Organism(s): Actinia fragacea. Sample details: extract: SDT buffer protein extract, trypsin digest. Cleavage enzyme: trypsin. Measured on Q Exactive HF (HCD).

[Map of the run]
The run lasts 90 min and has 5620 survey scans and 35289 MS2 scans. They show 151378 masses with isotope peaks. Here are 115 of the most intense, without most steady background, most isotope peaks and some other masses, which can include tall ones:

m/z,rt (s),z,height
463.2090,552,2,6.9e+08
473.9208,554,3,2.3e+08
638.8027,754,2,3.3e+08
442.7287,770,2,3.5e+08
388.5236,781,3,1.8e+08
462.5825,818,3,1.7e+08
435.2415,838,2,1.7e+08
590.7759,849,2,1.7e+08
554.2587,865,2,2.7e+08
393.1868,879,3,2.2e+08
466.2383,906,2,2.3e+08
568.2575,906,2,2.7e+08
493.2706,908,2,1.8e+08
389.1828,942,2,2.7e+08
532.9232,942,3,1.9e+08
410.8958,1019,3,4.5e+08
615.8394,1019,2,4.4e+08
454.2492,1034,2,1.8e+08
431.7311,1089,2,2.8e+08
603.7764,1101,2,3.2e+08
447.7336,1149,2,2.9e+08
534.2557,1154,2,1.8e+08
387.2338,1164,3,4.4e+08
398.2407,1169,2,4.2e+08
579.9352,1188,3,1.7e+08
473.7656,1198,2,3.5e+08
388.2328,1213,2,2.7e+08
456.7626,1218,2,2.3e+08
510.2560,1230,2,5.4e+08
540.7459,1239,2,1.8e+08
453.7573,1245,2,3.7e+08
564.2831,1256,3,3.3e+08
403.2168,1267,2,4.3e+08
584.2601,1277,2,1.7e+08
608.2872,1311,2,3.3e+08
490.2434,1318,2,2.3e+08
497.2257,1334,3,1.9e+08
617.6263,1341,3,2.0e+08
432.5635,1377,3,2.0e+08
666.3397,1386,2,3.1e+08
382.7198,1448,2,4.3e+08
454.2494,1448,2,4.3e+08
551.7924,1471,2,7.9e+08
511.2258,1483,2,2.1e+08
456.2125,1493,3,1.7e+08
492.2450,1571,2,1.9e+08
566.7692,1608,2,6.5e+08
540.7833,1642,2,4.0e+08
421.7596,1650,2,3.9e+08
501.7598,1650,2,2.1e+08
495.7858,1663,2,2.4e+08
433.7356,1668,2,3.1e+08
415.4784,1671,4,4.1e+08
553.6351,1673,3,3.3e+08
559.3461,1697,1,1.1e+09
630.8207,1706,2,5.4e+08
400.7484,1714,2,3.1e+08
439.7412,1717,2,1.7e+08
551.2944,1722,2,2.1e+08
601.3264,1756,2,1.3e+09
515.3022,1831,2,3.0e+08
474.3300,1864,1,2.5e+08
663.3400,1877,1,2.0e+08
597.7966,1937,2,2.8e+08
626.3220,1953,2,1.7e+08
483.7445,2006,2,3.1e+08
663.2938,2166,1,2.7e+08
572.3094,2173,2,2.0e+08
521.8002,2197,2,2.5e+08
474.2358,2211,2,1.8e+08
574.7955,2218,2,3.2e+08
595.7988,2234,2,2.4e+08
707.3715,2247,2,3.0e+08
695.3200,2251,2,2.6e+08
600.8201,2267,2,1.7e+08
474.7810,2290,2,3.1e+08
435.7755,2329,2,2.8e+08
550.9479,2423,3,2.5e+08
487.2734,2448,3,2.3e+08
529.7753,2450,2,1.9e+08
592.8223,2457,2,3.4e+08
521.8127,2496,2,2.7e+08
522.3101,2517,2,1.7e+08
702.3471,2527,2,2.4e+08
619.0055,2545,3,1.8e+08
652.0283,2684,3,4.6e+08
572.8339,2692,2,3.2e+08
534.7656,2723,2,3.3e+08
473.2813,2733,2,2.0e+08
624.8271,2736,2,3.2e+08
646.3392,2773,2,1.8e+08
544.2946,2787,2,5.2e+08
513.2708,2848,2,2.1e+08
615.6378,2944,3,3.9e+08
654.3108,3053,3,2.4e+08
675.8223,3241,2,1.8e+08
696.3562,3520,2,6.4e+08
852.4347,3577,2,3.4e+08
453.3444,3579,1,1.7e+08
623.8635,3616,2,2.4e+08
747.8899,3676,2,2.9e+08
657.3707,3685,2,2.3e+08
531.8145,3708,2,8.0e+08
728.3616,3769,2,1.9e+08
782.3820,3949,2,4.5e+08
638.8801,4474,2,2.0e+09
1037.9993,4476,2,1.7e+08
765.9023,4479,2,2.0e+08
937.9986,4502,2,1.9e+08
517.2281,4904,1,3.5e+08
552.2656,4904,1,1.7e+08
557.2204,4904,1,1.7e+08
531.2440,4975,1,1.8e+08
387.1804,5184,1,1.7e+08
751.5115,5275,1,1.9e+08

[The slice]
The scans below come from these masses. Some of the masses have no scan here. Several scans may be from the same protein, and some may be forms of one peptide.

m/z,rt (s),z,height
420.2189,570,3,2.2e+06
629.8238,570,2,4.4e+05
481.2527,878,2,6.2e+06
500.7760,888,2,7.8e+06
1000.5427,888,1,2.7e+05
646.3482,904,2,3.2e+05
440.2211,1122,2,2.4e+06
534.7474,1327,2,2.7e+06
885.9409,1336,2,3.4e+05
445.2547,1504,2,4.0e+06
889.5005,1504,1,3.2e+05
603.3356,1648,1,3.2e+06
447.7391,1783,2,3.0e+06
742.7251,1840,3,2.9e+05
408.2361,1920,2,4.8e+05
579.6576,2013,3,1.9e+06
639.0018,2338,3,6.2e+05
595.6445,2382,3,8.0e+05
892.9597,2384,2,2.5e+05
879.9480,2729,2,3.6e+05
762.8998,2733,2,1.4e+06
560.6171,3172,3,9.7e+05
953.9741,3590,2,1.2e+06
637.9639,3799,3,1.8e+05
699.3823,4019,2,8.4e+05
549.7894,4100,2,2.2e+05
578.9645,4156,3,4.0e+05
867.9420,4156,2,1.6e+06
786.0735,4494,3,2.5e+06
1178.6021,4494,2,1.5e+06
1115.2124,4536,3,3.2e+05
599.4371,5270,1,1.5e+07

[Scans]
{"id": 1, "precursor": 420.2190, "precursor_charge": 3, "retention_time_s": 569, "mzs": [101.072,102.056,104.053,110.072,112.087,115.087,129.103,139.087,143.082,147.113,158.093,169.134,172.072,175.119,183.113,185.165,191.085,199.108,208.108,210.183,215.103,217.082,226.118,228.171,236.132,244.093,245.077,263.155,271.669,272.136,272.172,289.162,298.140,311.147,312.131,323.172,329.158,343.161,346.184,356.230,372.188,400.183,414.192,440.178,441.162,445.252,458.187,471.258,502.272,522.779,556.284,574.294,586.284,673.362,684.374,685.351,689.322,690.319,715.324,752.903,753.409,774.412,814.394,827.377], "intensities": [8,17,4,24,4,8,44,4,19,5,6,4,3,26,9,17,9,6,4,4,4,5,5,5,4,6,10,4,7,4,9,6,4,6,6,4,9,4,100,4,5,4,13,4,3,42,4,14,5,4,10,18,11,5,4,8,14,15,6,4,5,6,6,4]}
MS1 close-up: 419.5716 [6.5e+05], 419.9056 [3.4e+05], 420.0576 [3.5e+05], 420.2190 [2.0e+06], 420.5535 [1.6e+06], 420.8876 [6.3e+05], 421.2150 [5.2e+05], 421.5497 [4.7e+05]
Fragment assignments: y1 = 175.119; y2 = 289.162; y3 = 346.184; y4 = 445.252; y5 = 574.294; y6 = 689.322; b2 = 228.171; b3 = 356.230; b4 = 471.258; b4++ = 236.132; b6 = 685.351; b7 = 814.394; y1-NH3 = 158.093; y2-NH3 = 272.136; y3-NH3 = 329.158; y5-H2O = 556.284; int. GN = 172.072; int. DV = 215.103; int. DE-CO = 217.082; int. QD = 244.093; int. DE = 245.077; int. QDV = 343.161; int. KQD = 372.188; int. EVGN = 400.183; int. QDVD = 458.187; immonium Q = 101.072; immonium E = 102.056; immonium R-NH3 = 112.087
Match: VKQDVDEVGNR
Match confidence: 98%
Competing matches: none in contention
Protein: Nesprin-1-like (LOC116308019, A0A6P8J3K3, Actinia tenebrosa)

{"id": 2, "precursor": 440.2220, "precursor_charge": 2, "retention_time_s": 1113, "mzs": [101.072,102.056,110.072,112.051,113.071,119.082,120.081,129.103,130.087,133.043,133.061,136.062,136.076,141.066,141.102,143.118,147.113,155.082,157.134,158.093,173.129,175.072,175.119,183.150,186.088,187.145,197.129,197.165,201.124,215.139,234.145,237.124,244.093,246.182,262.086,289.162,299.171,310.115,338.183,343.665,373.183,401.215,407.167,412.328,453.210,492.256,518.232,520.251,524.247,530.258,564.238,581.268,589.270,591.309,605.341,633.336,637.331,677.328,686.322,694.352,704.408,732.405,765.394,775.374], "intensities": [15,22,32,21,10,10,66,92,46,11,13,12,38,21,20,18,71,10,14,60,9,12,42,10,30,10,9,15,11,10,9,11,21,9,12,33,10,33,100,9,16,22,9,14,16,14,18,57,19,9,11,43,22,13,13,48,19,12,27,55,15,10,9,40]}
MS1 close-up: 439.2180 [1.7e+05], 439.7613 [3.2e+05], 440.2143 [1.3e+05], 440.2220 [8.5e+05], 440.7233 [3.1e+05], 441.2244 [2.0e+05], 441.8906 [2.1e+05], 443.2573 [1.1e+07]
Fragment assignments: y1 = 175.119; y2 = 338.183; y3 = 453.210; y4 = 581.268; y5 = 694.352; y6 = 765.394; b2 = 186.088; b3 = 299.171; y4-NH3 = 564.238; y5-NH3 = 677.328; b5-H2O = 524.247; a2 = 158.093; immonium Q = 101.072; immonium Y = 136.076
Match: NALQDYR
Match confidence: 99%
Competing matches: none in contention
Protein: Nesprin-1-like (LOC116308019, A0A6P8J3K3, Actinia tenebrosa)

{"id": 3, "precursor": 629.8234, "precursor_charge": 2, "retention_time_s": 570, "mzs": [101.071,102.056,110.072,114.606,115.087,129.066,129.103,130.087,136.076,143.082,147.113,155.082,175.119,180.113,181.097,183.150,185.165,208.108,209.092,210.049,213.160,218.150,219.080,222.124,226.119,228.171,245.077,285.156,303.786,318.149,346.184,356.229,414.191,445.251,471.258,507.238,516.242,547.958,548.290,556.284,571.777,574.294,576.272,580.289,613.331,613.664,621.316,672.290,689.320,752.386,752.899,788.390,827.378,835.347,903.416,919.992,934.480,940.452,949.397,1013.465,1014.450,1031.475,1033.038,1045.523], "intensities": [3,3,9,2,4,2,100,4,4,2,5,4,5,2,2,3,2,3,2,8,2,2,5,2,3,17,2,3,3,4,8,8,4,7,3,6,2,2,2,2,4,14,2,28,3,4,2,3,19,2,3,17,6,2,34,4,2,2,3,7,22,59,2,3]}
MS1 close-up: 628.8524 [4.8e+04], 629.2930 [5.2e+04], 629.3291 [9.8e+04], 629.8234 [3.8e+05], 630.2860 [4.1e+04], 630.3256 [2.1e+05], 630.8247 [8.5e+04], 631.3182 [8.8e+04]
Same neutral mass as scan 1, in a different charge state and at about the same time. Shared peaks include scan 1's b2, b3, b4, y1, y3, y4, y5 and y6.
Fragment assignments: y1 = 175.119; y3 = 346.184; y4 = 445.251; y5 = 574.294; y6 = 689.320; y7 = 788.390; y8 = 903.416; y9 = 1031.475; y9++ = 516.242; y10++ = 580.289; b2 = 228.171; b3 = 356.229; b4 = 471.258; y5-H2O = 556.284; y6-NH3 = 672.290; y9-H2O = 1013.465; y9-NH3 = 1014.450; y9-H2O++ = 507.238; y10-NH3++ = 571.777; precursor-NH3++ = 621.316; int. DE = 245.077; immonium Q = 101.071; immonium E = 102.056
Match: VKQDVDEVGNR
Match confidence: 99%
Competing matches: none in contention
Protein: Nesprin-1-like (LOC116308019, A0A6P8J3K3, Actinia tenebrosa)

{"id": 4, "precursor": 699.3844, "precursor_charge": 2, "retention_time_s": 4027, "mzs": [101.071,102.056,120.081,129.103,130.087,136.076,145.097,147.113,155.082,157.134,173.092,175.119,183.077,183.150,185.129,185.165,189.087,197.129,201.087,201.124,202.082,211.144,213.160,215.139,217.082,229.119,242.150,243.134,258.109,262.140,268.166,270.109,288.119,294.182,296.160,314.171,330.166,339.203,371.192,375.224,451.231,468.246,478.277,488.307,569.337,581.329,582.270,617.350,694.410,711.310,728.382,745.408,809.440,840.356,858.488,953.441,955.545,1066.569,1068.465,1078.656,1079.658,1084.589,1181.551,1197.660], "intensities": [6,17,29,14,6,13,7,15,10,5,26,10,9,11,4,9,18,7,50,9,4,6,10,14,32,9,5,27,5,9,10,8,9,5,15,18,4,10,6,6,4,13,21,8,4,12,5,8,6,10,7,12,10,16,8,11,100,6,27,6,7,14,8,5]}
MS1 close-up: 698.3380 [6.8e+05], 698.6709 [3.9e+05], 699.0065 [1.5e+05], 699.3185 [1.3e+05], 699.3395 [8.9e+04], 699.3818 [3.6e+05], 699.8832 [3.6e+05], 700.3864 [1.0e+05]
Fragment assignments: y1 = 147.113; y2 = 262.140; y3 = 375.224; y4 = 488.307; y5 = 617.350; y6 = 745.408; y7 = 858.488; y8 = 955.545; y8++ = 478.277; y9 = 1084.589; b2 = 201.087; b3 = 314.171; y1-H2O = 129.103; y1-NH3 = 130.087; y6-NH3 = 728.382; y9-H2O = 1066.569; b2-H2O = 183.077; b3-H2O = 296.160; a1 = 102.056; a2 = 173.092; int. AL-CO = 157.134; int. PI-CO = 183.150; int. AL = 185.129; int. LD-CO = 201.124; int. PI = 211.144; int. LE-CO = 215.139; int. LD = 229.119; int. IQ = 242.150; int. LE = 243.134; int. QE = 258.109; int. PIQ = 339.203; int. IQE = 371.192; int. EPIQ = 468.246; int. PIQEL = 581.329; int. PIQELL = 694.410; immonium Q = 101.071
Match: EALEPIQELLDK
Match confidence: 99%
Competing matches: none in contention
Protein: Nesprin-1-like (LOC116308019, A0A6P8J3K3, Actinia tenebrosa)

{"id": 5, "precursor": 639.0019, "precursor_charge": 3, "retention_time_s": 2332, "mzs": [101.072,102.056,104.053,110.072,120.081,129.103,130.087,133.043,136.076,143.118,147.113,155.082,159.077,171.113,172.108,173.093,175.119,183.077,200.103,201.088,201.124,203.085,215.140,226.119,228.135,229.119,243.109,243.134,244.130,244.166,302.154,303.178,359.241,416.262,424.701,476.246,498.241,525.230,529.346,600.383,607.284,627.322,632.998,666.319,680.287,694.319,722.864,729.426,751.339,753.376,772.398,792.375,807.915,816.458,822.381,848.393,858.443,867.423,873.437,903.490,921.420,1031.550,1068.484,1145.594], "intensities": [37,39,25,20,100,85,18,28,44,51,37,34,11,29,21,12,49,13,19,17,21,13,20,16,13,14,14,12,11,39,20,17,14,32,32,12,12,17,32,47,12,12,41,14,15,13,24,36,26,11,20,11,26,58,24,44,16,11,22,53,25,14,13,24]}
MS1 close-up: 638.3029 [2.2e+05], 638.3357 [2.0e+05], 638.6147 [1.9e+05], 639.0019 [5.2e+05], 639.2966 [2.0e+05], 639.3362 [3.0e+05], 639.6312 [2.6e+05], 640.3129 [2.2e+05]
Fragment assignments: y1 = 175.119; y2 = 303.178; y3 = 416.262; y4 = 529.346; y5 = 600.383; y6 = 729.426; y7 = 816.458; y8 = 903.490; y9 = 1031.550; y10 = 1145.594; y15++ = 858.443; b2 = 200.103; b2-NH3 = 183.077; b5-H2O = 525.230; b7-NH3 = 753.376; b8-NH3 = 867.423; b9-NH3++ = 498.241; a1 = 101.072; a2 = 172.108; precursor-H2O+++ = 632.998; immonium E = 102.056
Match: QADLDKVNQSSEALLQR
Match confidence: 99%
Competing matches: none in contention
Protein: Nesprin-1-like (LOC116308019, A0A6P8J3K3, Actinia tenebrosa)

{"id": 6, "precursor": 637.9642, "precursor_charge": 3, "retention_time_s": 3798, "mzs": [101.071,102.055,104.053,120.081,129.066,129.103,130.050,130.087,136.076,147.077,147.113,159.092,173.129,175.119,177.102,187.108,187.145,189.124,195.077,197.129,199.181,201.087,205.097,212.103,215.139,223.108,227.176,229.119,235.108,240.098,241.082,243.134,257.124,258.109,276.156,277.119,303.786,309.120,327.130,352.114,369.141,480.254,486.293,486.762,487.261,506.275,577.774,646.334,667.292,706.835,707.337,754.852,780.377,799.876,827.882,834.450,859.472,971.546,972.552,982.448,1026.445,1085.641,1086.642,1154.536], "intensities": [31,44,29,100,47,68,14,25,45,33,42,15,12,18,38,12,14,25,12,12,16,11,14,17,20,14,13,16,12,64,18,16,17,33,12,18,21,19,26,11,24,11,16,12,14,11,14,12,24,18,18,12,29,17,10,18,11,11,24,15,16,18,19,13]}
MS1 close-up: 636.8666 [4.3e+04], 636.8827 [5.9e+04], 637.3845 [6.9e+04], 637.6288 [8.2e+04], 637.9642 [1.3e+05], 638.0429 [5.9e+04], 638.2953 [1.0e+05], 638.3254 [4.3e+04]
Fragment assignments: y1 = 147.113; y2 = 276.156; y5 = 667.292; y6 = 780.377; y8 = 1026.445; y9 = 1154.536; y9++ = 577.774; b2 = 258.109; y1-H2O = 129.103; y1-NH3 = 130.087; b2-H2O = 240.098; b2-NH3 = 241.082; b3-H2O = 369.141; b8-H2O = 982.448; a1 = 102.055; immonium Q = 101.071; immonium M = 104.053; immonium F = 120.081
Match: EQEQELKDMLEDFEK picked at isotope +1
Match confidence: 99%
Competing matches: none in contention
Protein: Nesprin-1-like (LOC116308019, A0A6P8J3K3, Actinia tenebrosa)

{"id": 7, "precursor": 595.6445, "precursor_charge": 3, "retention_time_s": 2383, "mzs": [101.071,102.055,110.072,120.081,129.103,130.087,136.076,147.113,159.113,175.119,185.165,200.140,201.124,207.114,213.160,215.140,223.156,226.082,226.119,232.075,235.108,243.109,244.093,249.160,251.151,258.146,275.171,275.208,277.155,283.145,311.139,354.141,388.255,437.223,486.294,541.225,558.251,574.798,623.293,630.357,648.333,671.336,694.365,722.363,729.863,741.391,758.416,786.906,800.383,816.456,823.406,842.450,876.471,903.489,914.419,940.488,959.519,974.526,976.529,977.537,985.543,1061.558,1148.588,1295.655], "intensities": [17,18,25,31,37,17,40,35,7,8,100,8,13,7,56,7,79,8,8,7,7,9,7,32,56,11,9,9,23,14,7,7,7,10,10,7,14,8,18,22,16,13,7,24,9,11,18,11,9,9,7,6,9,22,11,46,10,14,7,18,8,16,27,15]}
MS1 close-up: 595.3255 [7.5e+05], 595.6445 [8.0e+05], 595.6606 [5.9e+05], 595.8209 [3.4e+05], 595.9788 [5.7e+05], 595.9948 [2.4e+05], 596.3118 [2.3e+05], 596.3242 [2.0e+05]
Fragment assignments: y1 = 147.113; y2 = 275.171; y3 = 388.255; y5 = 630.357; y6 = 758.416; y8 = 985.543; b5 = 558.251; b6 = 671.336; b7 = 800.383; b8 = 914.419; y1-H2O = 129.103; y1-NH3 = 130.087; y2-NH3 = 258.146; y6-NH3 = 741.391; b2-H2O = 226.119; b5-NH3 = 541.225; immonium Q = 101.071; immonium E = 102.055
Match: DKADQLENLQNQLQK
Match confidence: 99%
Competing matches: none in contention
Protein: Nesprin-1-like (LOC116308019, A0A6P8J3K3, Actinia tenebrosa)
Another precursor seems to contribute: IVLYFSSASGNQEIKK/3 at m/z 595.33, with b2 = 213.160; y2 = 275.208; y7 = 816.456; y8 = 903.489; y9 = 974.526; y10 = 1061.558; y11 = 1148.588; y12 = 1295.655

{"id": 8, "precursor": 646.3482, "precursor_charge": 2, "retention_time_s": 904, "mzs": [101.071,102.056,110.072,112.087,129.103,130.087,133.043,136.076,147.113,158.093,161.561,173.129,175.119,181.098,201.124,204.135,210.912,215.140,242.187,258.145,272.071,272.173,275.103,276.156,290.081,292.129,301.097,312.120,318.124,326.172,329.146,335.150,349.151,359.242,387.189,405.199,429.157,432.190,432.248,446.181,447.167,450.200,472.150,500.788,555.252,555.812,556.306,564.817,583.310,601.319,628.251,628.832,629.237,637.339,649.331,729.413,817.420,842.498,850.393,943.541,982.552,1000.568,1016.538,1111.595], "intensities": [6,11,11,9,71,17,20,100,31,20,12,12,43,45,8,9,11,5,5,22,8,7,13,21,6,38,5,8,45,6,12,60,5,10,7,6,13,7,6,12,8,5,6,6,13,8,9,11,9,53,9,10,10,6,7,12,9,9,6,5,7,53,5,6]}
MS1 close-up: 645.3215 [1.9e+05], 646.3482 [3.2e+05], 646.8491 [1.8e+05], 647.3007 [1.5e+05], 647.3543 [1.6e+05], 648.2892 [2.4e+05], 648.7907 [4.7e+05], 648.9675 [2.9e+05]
Fragment assignments: y1 = 147.113; y2 = 276.156; y3 = 405.199; y5 = 601.319; y6 = 729.413; y7 = 842.498; y8 = 943.541; y9 = 1000.568; y9++ = 500.788; y10++ = 564.817; b2 = 292.129; b3 = 349.151; b4 = 450.200; b9 = 1016.538; y1-H2O = 129.103; y1-NH3 = 130.087; y2-H2O = 258.145; y3-H2O = 387.189; y5-H2O = 583.310; y9-H2O = 982.552; y10-NH3 = 1111.595; y10-H2O++ = 555.812; y10-NH3++ = 556.306; b2-NH3 = 275.103; b4-H2O = 432.190; precursor-H2O++ = 637.339; int. TL = 215.140; int. LK = 242.187; int. PVE = 326.172; immonium Q = 101.071; immonium E = 102.056; immonium Y = 136.076
Match: YQGTLKPVEEK
Match confidence: 99%
Competing matches: none in contention
Protein: Nesprin-1-like (LOC116308019, A0A6P8J3K3, Actinia tenebrosa)

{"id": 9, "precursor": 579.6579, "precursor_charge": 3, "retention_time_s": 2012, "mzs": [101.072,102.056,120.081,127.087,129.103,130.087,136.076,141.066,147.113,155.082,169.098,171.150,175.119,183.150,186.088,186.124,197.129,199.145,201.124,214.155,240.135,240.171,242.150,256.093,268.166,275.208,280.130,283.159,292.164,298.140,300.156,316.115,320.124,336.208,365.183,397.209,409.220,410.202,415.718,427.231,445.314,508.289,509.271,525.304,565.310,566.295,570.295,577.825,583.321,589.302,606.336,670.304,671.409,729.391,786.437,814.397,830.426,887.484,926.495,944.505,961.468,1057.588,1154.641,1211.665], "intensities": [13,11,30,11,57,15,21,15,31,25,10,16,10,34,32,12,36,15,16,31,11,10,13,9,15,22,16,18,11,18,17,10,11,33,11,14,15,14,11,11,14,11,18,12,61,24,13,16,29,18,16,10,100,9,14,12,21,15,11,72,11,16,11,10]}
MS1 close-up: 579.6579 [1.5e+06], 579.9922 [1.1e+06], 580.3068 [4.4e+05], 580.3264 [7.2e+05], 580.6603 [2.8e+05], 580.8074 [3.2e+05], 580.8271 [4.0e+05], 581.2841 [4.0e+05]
Fragment assignments: y1 = 147.113; y2 = 275.208; y4 = 445.314; y6 = 671.409; y6++ = 336.208; y7 = 786.437; y8 = 887.484; y9 = 944.505; y10 = 1057.588; y11 = 1154.641; y11++ = 577.825; y12 = 1211.665; y12++ = 606.336; b2 = 242.150; b4 = 427.231; b6 = 583.321; y1-H2O = 129.103; y1-NH3 = 130.087; y9-H2O = 926.495; b4-H2O = 409.220; b4-NH3 = 410.202; b5-H2O = 508.289; b5-NH3 = 509.271; b6-H2O = 565.310; b6-NH3 = 566.295; a1 = 101.072; a2 = 214.155; int. GP-CO = 127.087; int. GP = 155.082; int. AN = 186.088; int. GPI = 268.166; int. PEA-H2O = 280.130; int. PEA = 298.140; int. EAV = 300.156; int. PEAV = 397.209; int. PEAVK = 525.304; immonium E = 102.056
Match: QLANVGPIGTDPEAVKK
Match confidence: 99%
Competing matches: none in contention
Protein: Nesprin-1-like (LOC116308019, A0A6P8J3K3, Actinia tenebrosa)

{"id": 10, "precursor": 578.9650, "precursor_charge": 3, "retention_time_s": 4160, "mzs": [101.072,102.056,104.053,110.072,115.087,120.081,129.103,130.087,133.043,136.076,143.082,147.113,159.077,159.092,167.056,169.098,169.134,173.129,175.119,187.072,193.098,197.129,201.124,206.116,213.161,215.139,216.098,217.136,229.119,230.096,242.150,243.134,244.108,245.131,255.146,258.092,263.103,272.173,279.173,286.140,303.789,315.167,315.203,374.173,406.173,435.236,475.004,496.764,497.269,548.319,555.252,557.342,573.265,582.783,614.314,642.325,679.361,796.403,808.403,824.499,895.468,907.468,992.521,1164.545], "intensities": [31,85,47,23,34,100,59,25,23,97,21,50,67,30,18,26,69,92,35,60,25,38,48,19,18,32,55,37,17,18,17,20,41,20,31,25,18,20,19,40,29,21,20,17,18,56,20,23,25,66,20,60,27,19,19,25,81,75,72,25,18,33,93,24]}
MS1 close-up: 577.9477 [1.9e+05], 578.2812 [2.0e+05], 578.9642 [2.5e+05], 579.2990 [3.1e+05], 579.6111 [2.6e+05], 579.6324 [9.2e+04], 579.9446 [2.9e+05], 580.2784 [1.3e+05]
Fragment assignments: y1 = 147.113; y6 = 796.403; y7 = 895.468; y8 = 992.521; y8++ = 496.764; b2 = 187.072; b3 = 286.140; b6 = 614.314; y1-H2O = 129.103; y1-NH3 = 130.087; a2 = 159.077; int. VSQ = 315.167; int. YNQ = 406.173; immonium Q = 101.072; immonium E = 102.056; immonium M = 104.053; immonium Y = 136.076; y8++ iso1 = 497.269
Match: DAVSQLEPVYNQLMK
Match confidence: 99%
Competing matches: none in contention
Protein: Nesprin-1-like (LOC116308019, A0A6P8J3K3, Actinia tenebrosa)

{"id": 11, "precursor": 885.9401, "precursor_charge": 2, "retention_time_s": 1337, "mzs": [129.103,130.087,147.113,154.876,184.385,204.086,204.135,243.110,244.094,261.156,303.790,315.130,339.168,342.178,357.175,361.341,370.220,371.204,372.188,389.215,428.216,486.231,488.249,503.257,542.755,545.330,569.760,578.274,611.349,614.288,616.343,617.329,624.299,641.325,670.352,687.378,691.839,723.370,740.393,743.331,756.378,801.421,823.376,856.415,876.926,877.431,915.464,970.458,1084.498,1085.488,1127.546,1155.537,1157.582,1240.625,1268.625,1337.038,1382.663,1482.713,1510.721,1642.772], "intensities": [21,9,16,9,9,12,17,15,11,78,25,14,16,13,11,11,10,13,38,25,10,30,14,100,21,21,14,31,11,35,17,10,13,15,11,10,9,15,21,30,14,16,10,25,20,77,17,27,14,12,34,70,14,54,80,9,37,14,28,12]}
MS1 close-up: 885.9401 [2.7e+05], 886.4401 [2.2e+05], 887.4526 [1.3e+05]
Fragment assignments: y1 = 147.113; y2 = 204.135; y3 = 261.156; y4 = 389.215; y5 = 503.257; y6 = 616.343; y7 = 687.378; y8 = 801.421; y9 = 915.464; y11 = 1157.582; b4 = 370.220; b6 = 614.288; b7 = 743.331; b8 = 856.415; b9 = 970.458; b10 = 1084.498; b10++ = 542.755; b11 = 1155.537; b11++ = 578.274; b12 = 1268.625; b13 = 1382.663; b13++ = 691.839; b14 = 1510.721; y1-H2O = 129.103; y1-NH3 = 130.087; y4-H2O = 371.204; y4-NH3 = 372.188; y5-NH3 = 486.231; y7-NH3 = 670.352; b11-NH3++ = 569.760; a11 = 1127.546; a12 = 1240.625; precursor-H2O++ = 876.926; precursor-NH3++ = 877.431; int. NQ = 243.110; int. ELN-H2O = 339.168; int. LNN = 342.178; int. ELN = 357.175
Match: AAAREDELNNAINQGGK
Match confidence: 99%
Competing matches: none in contention
Protein: Nesprin-1-like (LOC116308019, A0A6P8J3K3, Actinia tenebrosa)

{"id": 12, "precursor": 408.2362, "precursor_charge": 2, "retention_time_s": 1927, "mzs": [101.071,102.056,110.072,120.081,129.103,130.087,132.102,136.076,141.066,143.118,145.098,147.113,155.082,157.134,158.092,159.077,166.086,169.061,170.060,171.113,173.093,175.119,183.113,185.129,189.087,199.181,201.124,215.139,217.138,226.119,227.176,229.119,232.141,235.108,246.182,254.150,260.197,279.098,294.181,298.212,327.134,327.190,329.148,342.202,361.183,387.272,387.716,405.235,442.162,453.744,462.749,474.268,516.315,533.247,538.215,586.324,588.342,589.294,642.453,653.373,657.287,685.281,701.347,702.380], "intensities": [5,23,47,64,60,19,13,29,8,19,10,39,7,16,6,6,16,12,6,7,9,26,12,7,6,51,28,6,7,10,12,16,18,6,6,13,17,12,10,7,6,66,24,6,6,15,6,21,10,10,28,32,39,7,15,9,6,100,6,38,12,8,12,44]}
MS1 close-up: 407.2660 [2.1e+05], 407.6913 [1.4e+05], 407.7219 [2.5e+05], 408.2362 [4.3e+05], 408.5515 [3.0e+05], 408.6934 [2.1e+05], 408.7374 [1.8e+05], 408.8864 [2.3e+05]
Fragment assignments: y1 = 175.119; y2 = 232.141; y3 = 361.183; y4 = 474.268; y5 = 589.294; y6 = 702.380; b2 = 227.176; b3 = 342.202; y1-NH3 = 158.092; a2 = 199.181; immonium E = 102.056
Match: ILDLEGR
Match confidence: 95%
Competing matches: none in contention
Protein: Nesprin-1-like (LOC116308019, A0A6P8J3K3, Actinia tenebrosa)

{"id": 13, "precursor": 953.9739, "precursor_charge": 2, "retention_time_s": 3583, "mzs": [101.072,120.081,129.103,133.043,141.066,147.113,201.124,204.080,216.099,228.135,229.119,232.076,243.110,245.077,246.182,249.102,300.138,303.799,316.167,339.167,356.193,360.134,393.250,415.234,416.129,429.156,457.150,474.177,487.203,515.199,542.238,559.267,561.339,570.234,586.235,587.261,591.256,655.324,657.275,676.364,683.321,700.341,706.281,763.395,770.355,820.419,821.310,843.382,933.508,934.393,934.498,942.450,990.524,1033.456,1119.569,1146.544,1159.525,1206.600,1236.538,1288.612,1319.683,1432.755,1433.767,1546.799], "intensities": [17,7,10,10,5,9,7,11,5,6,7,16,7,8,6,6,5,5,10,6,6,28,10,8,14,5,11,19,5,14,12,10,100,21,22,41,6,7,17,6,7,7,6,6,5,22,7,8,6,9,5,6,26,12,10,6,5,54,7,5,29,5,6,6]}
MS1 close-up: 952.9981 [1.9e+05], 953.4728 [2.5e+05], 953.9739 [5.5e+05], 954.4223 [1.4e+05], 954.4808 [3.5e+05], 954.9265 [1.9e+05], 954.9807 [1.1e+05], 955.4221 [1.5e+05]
Fragment assignments: y1 = 147.113; y2 = 246.182; y3 = 393.250; y5 = 561.339; y6 = 676.364; y7 = 763.395; y8 = 820.419; y9 = 933.508; y10 = 990.524; y11 = 1119.569; y12 = 1206.600; y13 = 1319.683; y14 = 1432.755; b2 = 232.076; b3 = 360.134; y1-H2O = 129.103; b4-H2O = 457.150; b5-H2O = 570.234; b6-H2O = 683.321; b7-H2O = 770.355; a1 = 133.043; a2 = 204.080; int. IS = 201.124; int. GLG = 228.135; int. DL = 229.119; int. PAF = 316.167; int. PAFV = 415.234; immonium Q = 101.072; immonium F = 120.081; y14 iso1 = 1433.767
Match: C(cam)AQDLISEGLGSDPAFVK
Match confidence: 90%
Competing matches: none in contention
Protein: Nesprin-1-like (LOC116308019, A0A6P8J3K3, Actinia tenebrosa)

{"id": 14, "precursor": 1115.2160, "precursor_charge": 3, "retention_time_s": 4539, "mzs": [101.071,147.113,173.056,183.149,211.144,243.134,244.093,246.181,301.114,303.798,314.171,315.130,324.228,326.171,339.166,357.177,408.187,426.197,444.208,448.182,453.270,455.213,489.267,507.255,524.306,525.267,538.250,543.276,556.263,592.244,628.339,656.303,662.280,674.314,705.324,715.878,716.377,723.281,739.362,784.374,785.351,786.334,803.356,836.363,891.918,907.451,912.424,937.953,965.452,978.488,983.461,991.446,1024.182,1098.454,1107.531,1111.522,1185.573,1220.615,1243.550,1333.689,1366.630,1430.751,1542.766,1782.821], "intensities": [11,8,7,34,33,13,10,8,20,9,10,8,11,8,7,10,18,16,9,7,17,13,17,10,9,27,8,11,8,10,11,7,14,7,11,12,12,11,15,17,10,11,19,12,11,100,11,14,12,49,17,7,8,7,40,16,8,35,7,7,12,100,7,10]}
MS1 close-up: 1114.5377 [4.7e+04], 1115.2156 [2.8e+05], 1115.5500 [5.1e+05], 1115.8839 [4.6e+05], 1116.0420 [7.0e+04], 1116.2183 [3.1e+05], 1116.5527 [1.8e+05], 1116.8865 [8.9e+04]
Fragment assignments: y1 = 147.113; y2 = 246.181; y5 = 489.267; y7 = 739.362; y9 = 907.451; y10 = 978.488; y11 = 1107.531; y12 = 1220.615; y13 = 1333.689; y14 = 1430.751; y14++ = 715.878; b2 = 243.134; b3 = 357.177; b4 = 444.208; b5 = 543.276; b6 = 674.314; b7 = 803.356; b3-H2O = 339.166; b4-H2O = 426.197; b5-H2O = 525.267; b6-H2O = 656.303; b7-H2O = 785.351; b7-NH3 = 786.334; int. PI-CO = 183.149; int. PI = 211.144; int. DQ = 244.093; int. LEA = 314.171; int. DQA = 315.130; int. PIL = 324.228; int. EPV = 326.171; int. PILE = 453.270; int. EPVE = 455.213; int. PILEA = 524.306; int. PVEET = 556.263; immonium Q = 101.071; y14++ iso1 = 716.377
Match: ELNSVMEPVEETLDQAQPILEAPASYGADVK
Match confidence: 99%
Competing matches: none in contention
Protein: Nesprin-1-like (LOC116308019, A0A6P8J3K3, Actinia tenebrosa)

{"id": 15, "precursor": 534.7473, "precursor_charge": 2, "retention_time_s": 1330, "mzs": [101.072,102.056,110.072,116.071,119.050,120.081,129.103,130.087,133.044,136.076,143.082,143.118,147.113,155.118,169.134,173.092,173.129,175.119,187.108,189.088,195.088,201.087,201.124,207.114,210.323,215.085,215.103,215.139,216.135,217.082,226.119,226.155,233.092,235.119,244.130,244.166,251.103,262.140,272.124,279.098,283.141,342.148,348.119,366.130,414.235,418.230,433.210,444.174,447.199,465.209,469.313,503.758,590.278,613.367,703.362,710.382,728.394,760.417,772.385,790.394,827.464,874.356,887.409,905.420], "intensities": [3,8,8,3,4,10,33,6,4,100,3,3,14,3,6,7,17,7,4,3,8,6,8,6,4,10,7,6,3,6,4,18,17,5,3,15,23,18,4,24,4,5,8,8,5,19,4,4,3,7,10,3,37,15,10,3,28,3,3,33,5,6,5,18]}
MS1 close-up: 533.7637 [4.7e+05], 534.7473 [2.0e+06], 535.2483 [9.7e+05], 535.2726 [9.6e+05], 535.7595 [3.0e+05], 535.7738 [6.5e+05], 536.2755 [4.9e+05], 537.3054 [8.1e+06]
Fragment assignments: y1 = 147.113; y2 = 262.140; y4 = 418.230; y6 = 590.278; y7 = 703.362; y8 = 790.394; y9 = 905.420; b2 = 279.098; b3 = 366.130; y1-H2O = 129.103; y1-NH3 = 130.087; y2-H2O = 244.130; y8-H2O = 772.385; y9-H2O = 887.409; b3-H2O = 348.119; a2 = 251.103; int. SL-CO = 173.129; int. VD-CO = 187.108; int. SL = 201.124; int. VD = 215.103; int. DGV = 272.124; immonium Y = 136.076
Match: YDSLGDGVDK
Match confidence: 99%
Competing matches: none in contention
Protein: Nesprin-1-like (LOC116308019, A0A6P8J3K3, Actinia tenebrosa)

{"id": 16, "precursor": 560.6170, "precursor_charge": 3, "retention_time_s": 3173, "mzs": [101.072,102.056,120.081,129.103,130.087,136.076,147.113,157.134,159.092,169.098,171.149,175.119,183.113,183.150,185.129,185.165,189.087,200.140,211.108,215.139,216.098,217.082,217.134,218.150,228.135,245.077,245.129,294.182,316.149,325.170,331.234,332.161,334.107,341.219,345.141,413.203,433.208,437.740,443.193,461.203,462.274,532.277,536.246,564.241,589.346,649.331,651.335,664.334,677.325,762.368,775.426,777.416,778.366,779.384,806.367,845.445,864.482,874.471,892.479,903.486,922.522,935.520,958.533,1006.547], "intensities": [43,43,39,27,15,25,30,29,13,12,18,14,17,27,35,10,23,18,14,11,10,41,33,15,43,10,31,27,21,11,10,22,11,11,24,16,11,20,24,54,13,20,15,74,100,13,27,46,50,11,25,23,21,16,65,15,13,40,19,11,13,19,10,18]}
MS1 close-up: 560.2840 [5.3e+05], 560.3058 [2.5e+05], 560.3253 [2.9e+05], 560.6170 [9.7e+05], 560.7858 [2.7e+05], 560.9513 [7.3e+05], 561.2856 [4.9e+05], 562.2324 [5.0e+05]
Fragment assignments: y1 = 147.113; y2 = 218.150; y3 = 331.234; y4 = 462.274; y6 = 664.334; y7 = 777.416; y8 = 874.471; y8++ = 437.740; b4 = 564.241; b5 = 677.325; b6 = 806.367; y1-H2O = 129.103; y1-NH3 = 130.087; y2-H2O = 200.140; a4 = 536.246; a5 = 649.331; int. LSD = 316.149; int. SDM = 334.107; int. PLSD = 413.203; immonium E = 102.056; immonium Y = 136.076
Match: YRDEIEPLSDMLAK
Match confidence: 99%
Competing matches: none in contention
Protein: Nesprin-1-like (LOC116308019, A0A6P8J3K3, Actinia tenebrosa)

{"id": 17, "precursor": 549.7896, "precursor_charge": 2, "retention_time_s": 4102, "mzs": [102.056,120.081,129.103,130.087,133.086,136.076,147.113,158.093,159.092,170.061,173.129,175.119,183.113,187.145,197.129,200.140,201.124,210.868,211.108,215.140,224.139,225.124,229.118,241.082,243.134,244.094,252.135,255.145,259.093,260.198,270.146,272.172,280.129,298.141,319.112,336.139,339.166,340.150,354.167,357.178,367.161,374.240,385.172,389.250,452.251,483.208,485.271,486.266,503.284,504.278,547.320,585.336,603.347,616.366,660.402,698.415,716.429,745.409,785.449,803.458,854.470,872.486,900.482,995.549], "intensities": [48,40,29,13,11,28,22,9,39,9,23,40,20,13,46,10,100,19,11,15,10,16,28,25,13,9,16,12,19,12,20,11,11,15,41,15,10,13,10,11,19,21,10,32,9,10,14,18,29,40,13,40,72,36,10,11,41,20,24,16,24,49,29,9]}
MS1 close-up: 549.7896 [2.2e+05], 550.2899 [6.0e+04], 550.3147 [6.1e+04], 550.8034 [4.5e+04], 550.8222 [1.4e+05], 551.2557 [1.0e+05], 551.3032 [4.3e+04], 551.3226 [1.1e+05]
Fragment assignments: y1 = 147.113; y2 = 260.198; y3 = 374.240; y4 = 503.284; y5 = 616.366; y6 = 745.409; b2 = 225.124; b3 = 354.167; b4 = 483.208; y1-H2O = 129.103; y1-NH3 = 130.087; y4-H2O = 485.271; a2 = 197.129; immonium E = 102.056
Match: (pyro)-QLEELENLK
Match confidence: 99%
Competing matches: none in contention
Protein: Nesprin-1-like (LOC116308019, A0A6P8J3K3, Actinia tenebrosa)

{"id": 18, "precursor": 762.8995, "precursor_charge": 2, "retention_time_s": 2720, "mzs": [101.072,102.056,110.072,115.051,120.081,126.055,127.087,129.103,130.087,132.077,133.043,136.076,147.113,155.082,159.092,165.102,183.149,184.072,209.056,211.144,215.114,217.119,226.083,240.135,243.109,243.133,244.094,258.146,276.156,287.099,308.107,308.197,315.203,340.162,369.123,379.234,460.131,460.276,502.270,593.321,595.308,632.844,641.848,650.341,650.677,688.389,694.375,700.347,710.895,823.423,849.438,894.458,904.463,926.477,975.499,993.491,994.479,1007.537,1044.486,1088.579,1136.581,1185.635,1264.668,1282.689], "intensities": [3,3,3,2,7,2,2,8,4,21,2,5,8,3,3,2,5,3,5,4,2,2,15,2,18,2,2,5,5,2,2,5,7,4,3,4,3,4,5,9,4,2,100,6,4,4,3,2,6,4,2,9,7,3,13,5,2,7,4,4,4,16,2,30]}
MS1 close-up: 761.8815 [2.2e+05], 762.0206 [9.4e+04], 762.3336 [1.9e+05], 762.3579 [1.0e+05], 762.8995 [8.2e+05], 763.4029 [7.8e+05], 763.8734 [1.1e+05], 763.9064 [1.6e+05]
Fragment assignments: y1 = 147.113; y2 = 276.156; y4 = 460.276; y6 = 688.389; y8 = 904.463; y9 = 975.499; y10 = 1088.579; y11 = 1185.635; y11++ = 593.321; y12 = 1282.689; y12++ = 641.848; b2 = 243.109; b3 = 340.162; y1-H2O = 129.103; y1-NH3 = 130.087; y2-H2O = 258.146; y12-H2O = 1264.668; y12-H2O++ = 632.844; b2-NH3 = 226.083; a2 = 215.114; int. PI-CO = 183.149; int. PI = 211.144; int. IE = 243.133; int. PPI = 308.197; int. PPIA = 379.234; int. PPIATD = 595.308; immonium Q = 101.072; immonium E = 102.056
Match: NQPPIATDVEAIEK
Match confidence: 99%
Competing matches: none in contention
Protein: Nesprin-1-like (LOC116308019, A0A6P8J3K3, Actinia tenebrosa)

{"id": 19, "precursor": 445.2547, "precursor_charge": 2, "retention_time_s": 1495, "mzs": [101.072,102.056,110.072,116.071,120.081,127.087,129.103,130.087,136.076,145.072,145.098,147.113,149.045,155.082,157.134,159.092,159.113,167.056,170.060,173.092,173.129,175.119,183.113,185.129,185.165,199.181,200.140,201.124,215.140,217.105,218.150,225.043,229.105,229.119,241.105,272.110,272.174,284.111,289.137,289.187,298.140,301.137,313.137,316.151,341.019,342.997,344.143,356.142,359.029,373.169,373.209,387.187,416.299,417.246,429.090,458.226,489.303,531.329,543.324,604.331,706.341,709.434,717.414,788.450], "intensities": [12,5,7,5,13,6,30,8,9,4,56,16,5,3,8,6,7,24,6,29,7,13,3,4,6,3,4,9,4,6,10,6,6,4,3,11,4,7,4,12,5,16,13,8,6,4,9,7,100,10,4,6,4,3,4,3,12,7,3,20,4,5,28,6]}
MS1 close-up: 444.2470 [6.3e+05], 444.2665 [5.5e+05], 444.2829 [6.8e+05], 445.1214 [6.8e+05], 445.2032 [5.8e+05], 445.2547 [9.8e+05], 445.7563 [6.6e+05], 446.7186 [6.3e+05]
Fragment assignments: y1 = 147.113; y2 = 218.150; y3 = 289.187; y5 = 489.303; y6 = 604.331; y7 = 717.414; y8 = 788.450; b2 = 173.092; y1-H2O = 129.103; y1-NH3 = 130.087; y2-H2O = 200.140; y2-NH3 = 201.124; b2-H2O = 155.082; a2 = 145.098; int. LDS-H2O = 298.140; int. LDS = 316.151; int. ALDS = 387.187
Match: TALDSLAAK
Match confidence: 99%
Competing matches: none in contention
Protein: Nesprin-1-like (LOC116308019, A0A6P8J3K3, Actinia tenebrosa)

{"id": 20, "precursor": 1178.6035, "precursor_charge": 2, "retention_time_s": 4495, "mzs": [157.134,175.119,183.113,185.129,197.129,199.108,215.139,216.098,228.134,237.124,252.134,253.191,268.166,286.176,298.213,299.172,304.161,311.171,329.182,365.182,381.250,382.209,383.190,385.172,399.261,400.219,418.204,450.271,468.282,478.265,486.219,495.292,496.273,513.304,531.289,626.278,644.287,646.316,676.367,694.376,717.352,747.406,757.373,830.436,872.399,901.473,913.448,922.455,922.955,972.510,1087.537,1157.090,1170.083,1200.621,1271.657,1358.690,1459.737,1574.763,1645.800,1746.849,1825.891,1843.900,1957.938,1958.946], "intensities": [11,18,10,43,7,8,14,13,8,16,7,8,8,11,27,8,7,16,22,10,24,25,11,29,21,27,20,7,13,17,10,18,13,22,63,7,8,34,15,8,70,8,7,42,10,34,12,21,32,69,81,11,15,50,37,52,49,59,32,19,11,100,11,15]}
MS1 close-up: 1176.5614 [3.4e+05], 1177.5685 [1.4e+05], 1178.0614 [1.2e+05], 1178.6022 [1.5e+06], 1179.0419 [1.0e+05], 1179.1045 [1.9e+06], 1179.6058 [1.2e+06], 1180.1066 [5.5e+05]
Fragment assignments: y1 = 175.119; y2 = 304.161; y3 = 418.204; y4 = 531.289; y5 = 646.316; y6 = 717.352; y7 = 830.436; y8 = 901.473; y9 = 972.510; y10 = 1087.537; y11 = 1200.621; y12 = 1271.657; y13 = 1358.690; y14 = 1459.737; y15 = 1574.763; y16 = 1645.800; y17 = 1746.849; y18 = 1843.900; y18++ = 922.455; y19 = 1957.938; b2 = 185.129; b3 = 298.213; b4 = 399.261; b5 = 513.304; y18-H2O++ = 913.448; b4-H2O = 381.250; b5-H2O = 495.292; b5-NH3 = 496.273; b7-NH3 = 694.376; a2 = 157.134; precursor-NH3++ = 1170.083; int. IT-H2O = 197.129; int. PT = 199.108; int. IT = 215.139; int. TN = 216.098; int. LN = 228.134; int. AIT-H2O = 268.166; int. AIT = 286.176; int. ITN-H2O = 311.171; int. ITN = 329.182; int. PTAD = 385.172; int. AITN = 400.219; int. PTADT = 486.219; y18++ iso1 = 922.955; y19 iso1 = 1958.946
Match: LAITNPTADTSAIDAAIADLNER
Match confidence: 99%
Competing matches: none in contention
Protein: Nesprin-1-like (LOC116308019, A0A6P8J3K3, Actinia tenebrosa)

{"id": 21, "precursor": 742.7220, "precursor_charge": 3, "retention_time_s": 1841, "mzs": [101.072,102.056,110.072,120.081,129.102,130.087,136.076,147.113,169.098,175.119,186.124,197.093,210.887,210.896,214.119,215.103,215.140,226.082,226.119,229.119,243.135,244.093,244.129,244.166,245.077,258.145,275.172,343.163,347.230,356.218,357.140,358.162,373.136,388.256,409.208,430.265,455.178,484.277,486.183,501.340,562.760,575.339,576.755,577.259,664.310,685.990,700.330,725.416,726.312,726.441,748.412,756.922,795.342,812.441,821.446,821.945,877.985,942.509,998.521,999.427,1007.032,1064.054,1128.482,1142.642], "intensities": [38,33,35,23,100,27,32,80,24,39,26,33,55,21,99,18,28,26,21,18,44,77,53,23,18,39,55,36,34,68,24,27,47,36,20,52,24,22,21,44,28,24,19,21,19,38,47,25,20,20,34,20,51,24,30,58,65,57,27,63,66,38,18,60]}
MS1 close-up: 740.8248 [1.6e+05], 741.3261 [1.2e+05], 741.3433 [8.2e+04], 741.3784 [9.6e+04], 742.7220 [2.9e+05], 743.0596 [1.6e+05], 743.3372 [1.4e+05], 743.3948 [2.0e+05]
Fragment assignments: y1 = 147.113; y3 = 347.230; y5 = 575.339; y10 = 1142.642; y13++ = 756.922; y14++ = 821.446; y15++ = 877.985; y16++ = 942.509; y17++ = 1007.032; y18++ = 1064.054; b2 = 214.119; b3 = 343.163; y1-H2O = 129.102; y1-NH3 = 130.087; y13-NH3++ = 748.412; y14-H2O++ = 812.441; y17-NH3++ = 998.521; b2-NH3 = 197.093; b4-NH3 = 455.178; a2 = 186.124; int. NEE = 373.136; immonium Q = 101.072; immonium E = 102.056; y14++ iso1 = 821.945
Match: VNEELEQNKPNKLDLDTVK
Match confidence: 90%
Competing matches: none in contention
Protein: Nesprin-1-like (LOC116308019, A0A6P8J3K3, Actinia tenebrosa)

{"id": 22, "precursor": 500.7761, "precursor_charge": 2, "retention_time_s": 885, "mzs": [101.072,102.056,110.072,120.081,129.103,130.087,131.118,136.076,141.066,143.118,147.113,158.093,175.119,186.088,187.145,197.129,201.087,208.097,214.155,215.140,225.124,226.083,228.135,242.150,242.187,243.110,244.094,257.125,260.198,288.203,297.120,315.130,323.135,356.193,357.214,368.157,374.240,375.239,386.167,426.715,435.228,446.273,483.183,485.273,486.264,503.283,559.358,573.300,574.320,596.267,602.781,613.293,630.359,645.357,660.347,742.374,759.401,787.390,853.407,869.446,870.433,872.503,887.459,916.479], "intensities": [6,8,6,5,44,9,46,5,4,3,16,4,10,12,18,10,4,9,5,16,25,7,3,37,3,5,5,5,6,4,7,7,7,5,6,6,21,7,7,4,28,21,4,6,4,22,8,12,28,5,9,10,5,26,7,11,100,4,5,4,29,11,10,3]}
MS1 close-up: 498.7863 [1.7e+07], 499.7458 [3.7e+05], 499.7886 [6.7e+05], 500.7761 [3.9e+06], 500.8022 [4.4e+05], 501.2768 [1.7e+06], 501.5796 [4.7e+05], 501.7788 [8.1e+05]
Fragment assignments: y1 = 147.113; y2 = 260.198; y3 = 374.240; y4 = 503.283; y5 = 574.320; y6 = 645.357; y7 = 759.401; y8 = 887.459; b2 = 242.150; b3 = 356.193; y1-H2O = 129.103; y1-NH3 = 130.087; y2-H2O = 242.187; y3-NH3 = 357.214; y4-H2O = 485.273; y7-NH3 = 742.374; y8-H2O = 869.446; y8-NH3 = 870.433; y8-H2O++ = 435.228; b2-NH3 = 225.124; a2 = 214.155; int. NA-CO = 158.093; int. NA = 186.088; int. AE = 201.087; int. EN-H2O = 226.083; int. NL = 228.135; int. QN = 243.110; int. EN = 244.094; int. NAA = 257.125; int. AEN-H2O = 297.120; int. AEN = 315.130; int. NAAE = 386.167; immonium Q = 101.072; immonium E = 102.056
Match: IQNAAENLK
Match confidence: 99%
Competing matches: none in contention
Protein: Nesprin-1-like (LOC116308019, A0A6P8J3K3, Actinia tenebrosa)

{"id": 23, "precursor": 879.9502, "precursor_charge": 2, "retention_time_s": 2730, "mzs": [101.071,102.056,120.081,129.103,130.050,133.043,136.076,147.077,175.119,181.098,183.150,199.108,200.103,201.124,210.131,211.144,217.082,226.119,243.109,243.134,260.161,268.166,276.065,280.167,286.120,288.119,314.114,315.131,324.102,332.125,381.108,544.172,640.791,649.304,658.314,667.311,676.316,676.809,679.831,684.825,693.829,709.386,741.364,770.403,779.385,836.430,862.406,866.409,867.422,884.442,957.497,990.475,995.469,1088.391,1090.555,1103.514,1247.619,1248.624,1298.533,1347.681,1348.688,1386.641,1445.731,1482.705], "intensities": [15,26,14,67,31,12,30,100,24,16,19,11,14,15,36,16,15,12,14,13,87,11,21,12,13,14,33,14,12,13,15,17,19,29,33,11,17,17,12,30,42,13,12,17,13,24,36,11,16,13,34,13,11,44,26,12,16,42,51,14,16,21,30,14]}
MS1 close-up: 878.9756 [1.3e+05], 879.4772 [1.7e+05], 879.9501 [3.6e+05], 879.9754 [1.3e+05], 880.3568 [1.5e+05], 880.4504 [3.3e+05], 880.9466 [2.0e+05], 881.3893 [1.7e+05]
Against scan 5, the neutral mass is about 156.10 Da lighter. Shared peaks include that scan's b2. Moved by the same mass: that scan's y2 to 147.077 (y1 here), y3 to 260.161 (y2 here).
Fragment assignments: y1 = 147.077; y2 = 260.161; b2 = 200.103; b3 = 315.131; b7 = 770.403; b8 = 884.442; b12++ = 658.314; b13 = 1386.641; b13++ = 693.829; y1-NH3 = 130.050; y2-NH3 = 243.134; b8-NH3 = 867.422; b12-H2O++ = 649.304; b13-H2O++ = 684.825; b14-NH3 = 1482.705; b14-H2O++ = 741.364; a1 = 101.071; int. SEA = 288.119; immonium E = 102.056
Match: QADLDKVNQSSEALLQ
Match confidence: 99%
Competing matches: none in contention
Protein: Nesprin-1-like (LOC116308019, A0A6P8J3K3, Actinia tenebrosa)

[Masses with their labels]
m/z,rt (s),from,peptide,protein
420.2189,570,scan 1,VKQDVDEVGNR,Nesprin-1-like (A0A6P8J3K3)
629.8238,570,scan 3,VKQDVDEVGNR,Nesprin-1-like (A0A6P8J3K3)
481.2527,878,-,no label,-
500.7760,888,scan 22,IQNAAENLK,Nesprin-1-like (A0A6P8J3K3)
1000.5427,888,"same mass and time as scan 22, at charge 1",IQNAAENLK,Nesprin-1-like (A0A6P8J3K3)
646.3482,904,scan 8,YQGTLKPVEEK,Nesprin-1-like (A0A6P8J3K3)
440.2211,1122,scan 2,NALQDYR,Nesprin-1-like (A0A6P8J3K3)
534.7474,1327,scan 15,YDSLGDGVDK,Nesprin-1-like (A0A6P8J3K3)
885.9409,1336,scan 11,AAAREDELNNAINQGGK,Nesprin-1-like (A0A6P8J3K3)
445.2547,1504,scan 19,TALDSLAAK,Nesprin-1-like (A0A6P8J3K3)
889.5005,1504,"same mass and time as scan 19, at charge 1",TALDSLAAK,Nesprin-1-like (A0A6P8J3K3)
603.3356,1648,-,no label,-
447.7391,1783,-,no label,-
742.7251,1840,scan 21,VNEELEQNKPNKLDLDTVK,Nesprin-1-like (A0A6P8J3K3)
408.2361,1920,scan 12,ILDLEGR,Nesprin-1-like (A0A6P8J3K3)
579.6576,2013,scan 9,QLANVGPIGTDPEAVKK,Nesprin-1-like (A0A6P8J3K3)
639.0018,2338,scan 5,QADLDKVNQSSEALLQR,Nesprin-1-like (A0A6P8J3K3)
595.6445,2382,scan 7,DKADQLENLQNQLQK,Nesprin-1-like (A0A6P8J3K3)
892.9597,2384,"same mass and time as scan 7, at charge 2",DKADQLENLQNQLQK,Nesprin-1-like (A0A6P8J3K3)
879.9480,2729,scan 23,QADLDKVNQSSEALLQ,Nesprin-1-like (A0A6P8J3K3)
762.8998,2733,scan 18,NQPPIATDVEAIEK,Nesprin-1-like (A0A6P8J3K3)
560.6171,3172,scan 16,YRDEIEPLSDMLAK,Nesprin-1-like (A0A6P8J3K3)
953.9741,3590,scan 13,C(cam)AQDLISEGLGSDPAFVK,Nesprin-1-like (A0A6P8J3K3)
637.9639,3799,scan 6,EQEQELKDMLEDFEK picked at isotope +1,Nesprin-1-like (A0A6P8J3K3)
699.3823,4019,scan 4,EALEPIQELLDK,Nesprin-1-like (A0A6P8J3K3)
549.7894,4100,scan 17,(pyro)-QLEELENLK,Nesprin-1-like (A0A6P8J3K3)
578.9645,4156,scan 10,DAVSQLEPVYNQLMK,Nesprin-1-like (A0A6P8J3K3)
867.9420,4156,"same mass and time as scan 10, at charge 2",DAVSQLEPVYNQLMK,Nesprin-1-like (A0A6P8J3K3)
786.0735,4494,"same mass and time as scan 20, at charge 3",LAITNPTADTSAIDAAIADLNER,Nesprin-1-like (A0A6P8J3K3)
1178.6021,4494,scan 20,LAITNPTADTSAIDAAIADLNER,Nesprin-1-like (A0A6P8J3K3)
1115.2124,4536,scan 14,ELNSVMEPVEETLDQAQPILEAPASYGADVK,Nesprin-1-like (A0A6P8J3K3)
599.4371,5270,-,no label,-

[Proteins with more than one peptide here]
- Scans 1, 2, 3, 4, 5, 6, 7, 8, 9, 10, 11, 12, 13, 14, 15, 16, 17, 18, 19, 20, 21, 22 and 23: 22 peptides of Nesprin-1-like (LOC116308019, A0A6P8J3K3, Actinia tenebrosa). These scans cover residues 8891-8921, 8968-8978, 9088-9096, 9157-9171, 9308-9317, 9664-9677, 9705-9713, 9821-9837, 9900-9925, 9977-9983, 10207-10225, 10308-10324, 10637-10662, 10685-10699, 10775-10793, 10819-10836, 10889-10902 and 10931-10953 of its 13081 residues.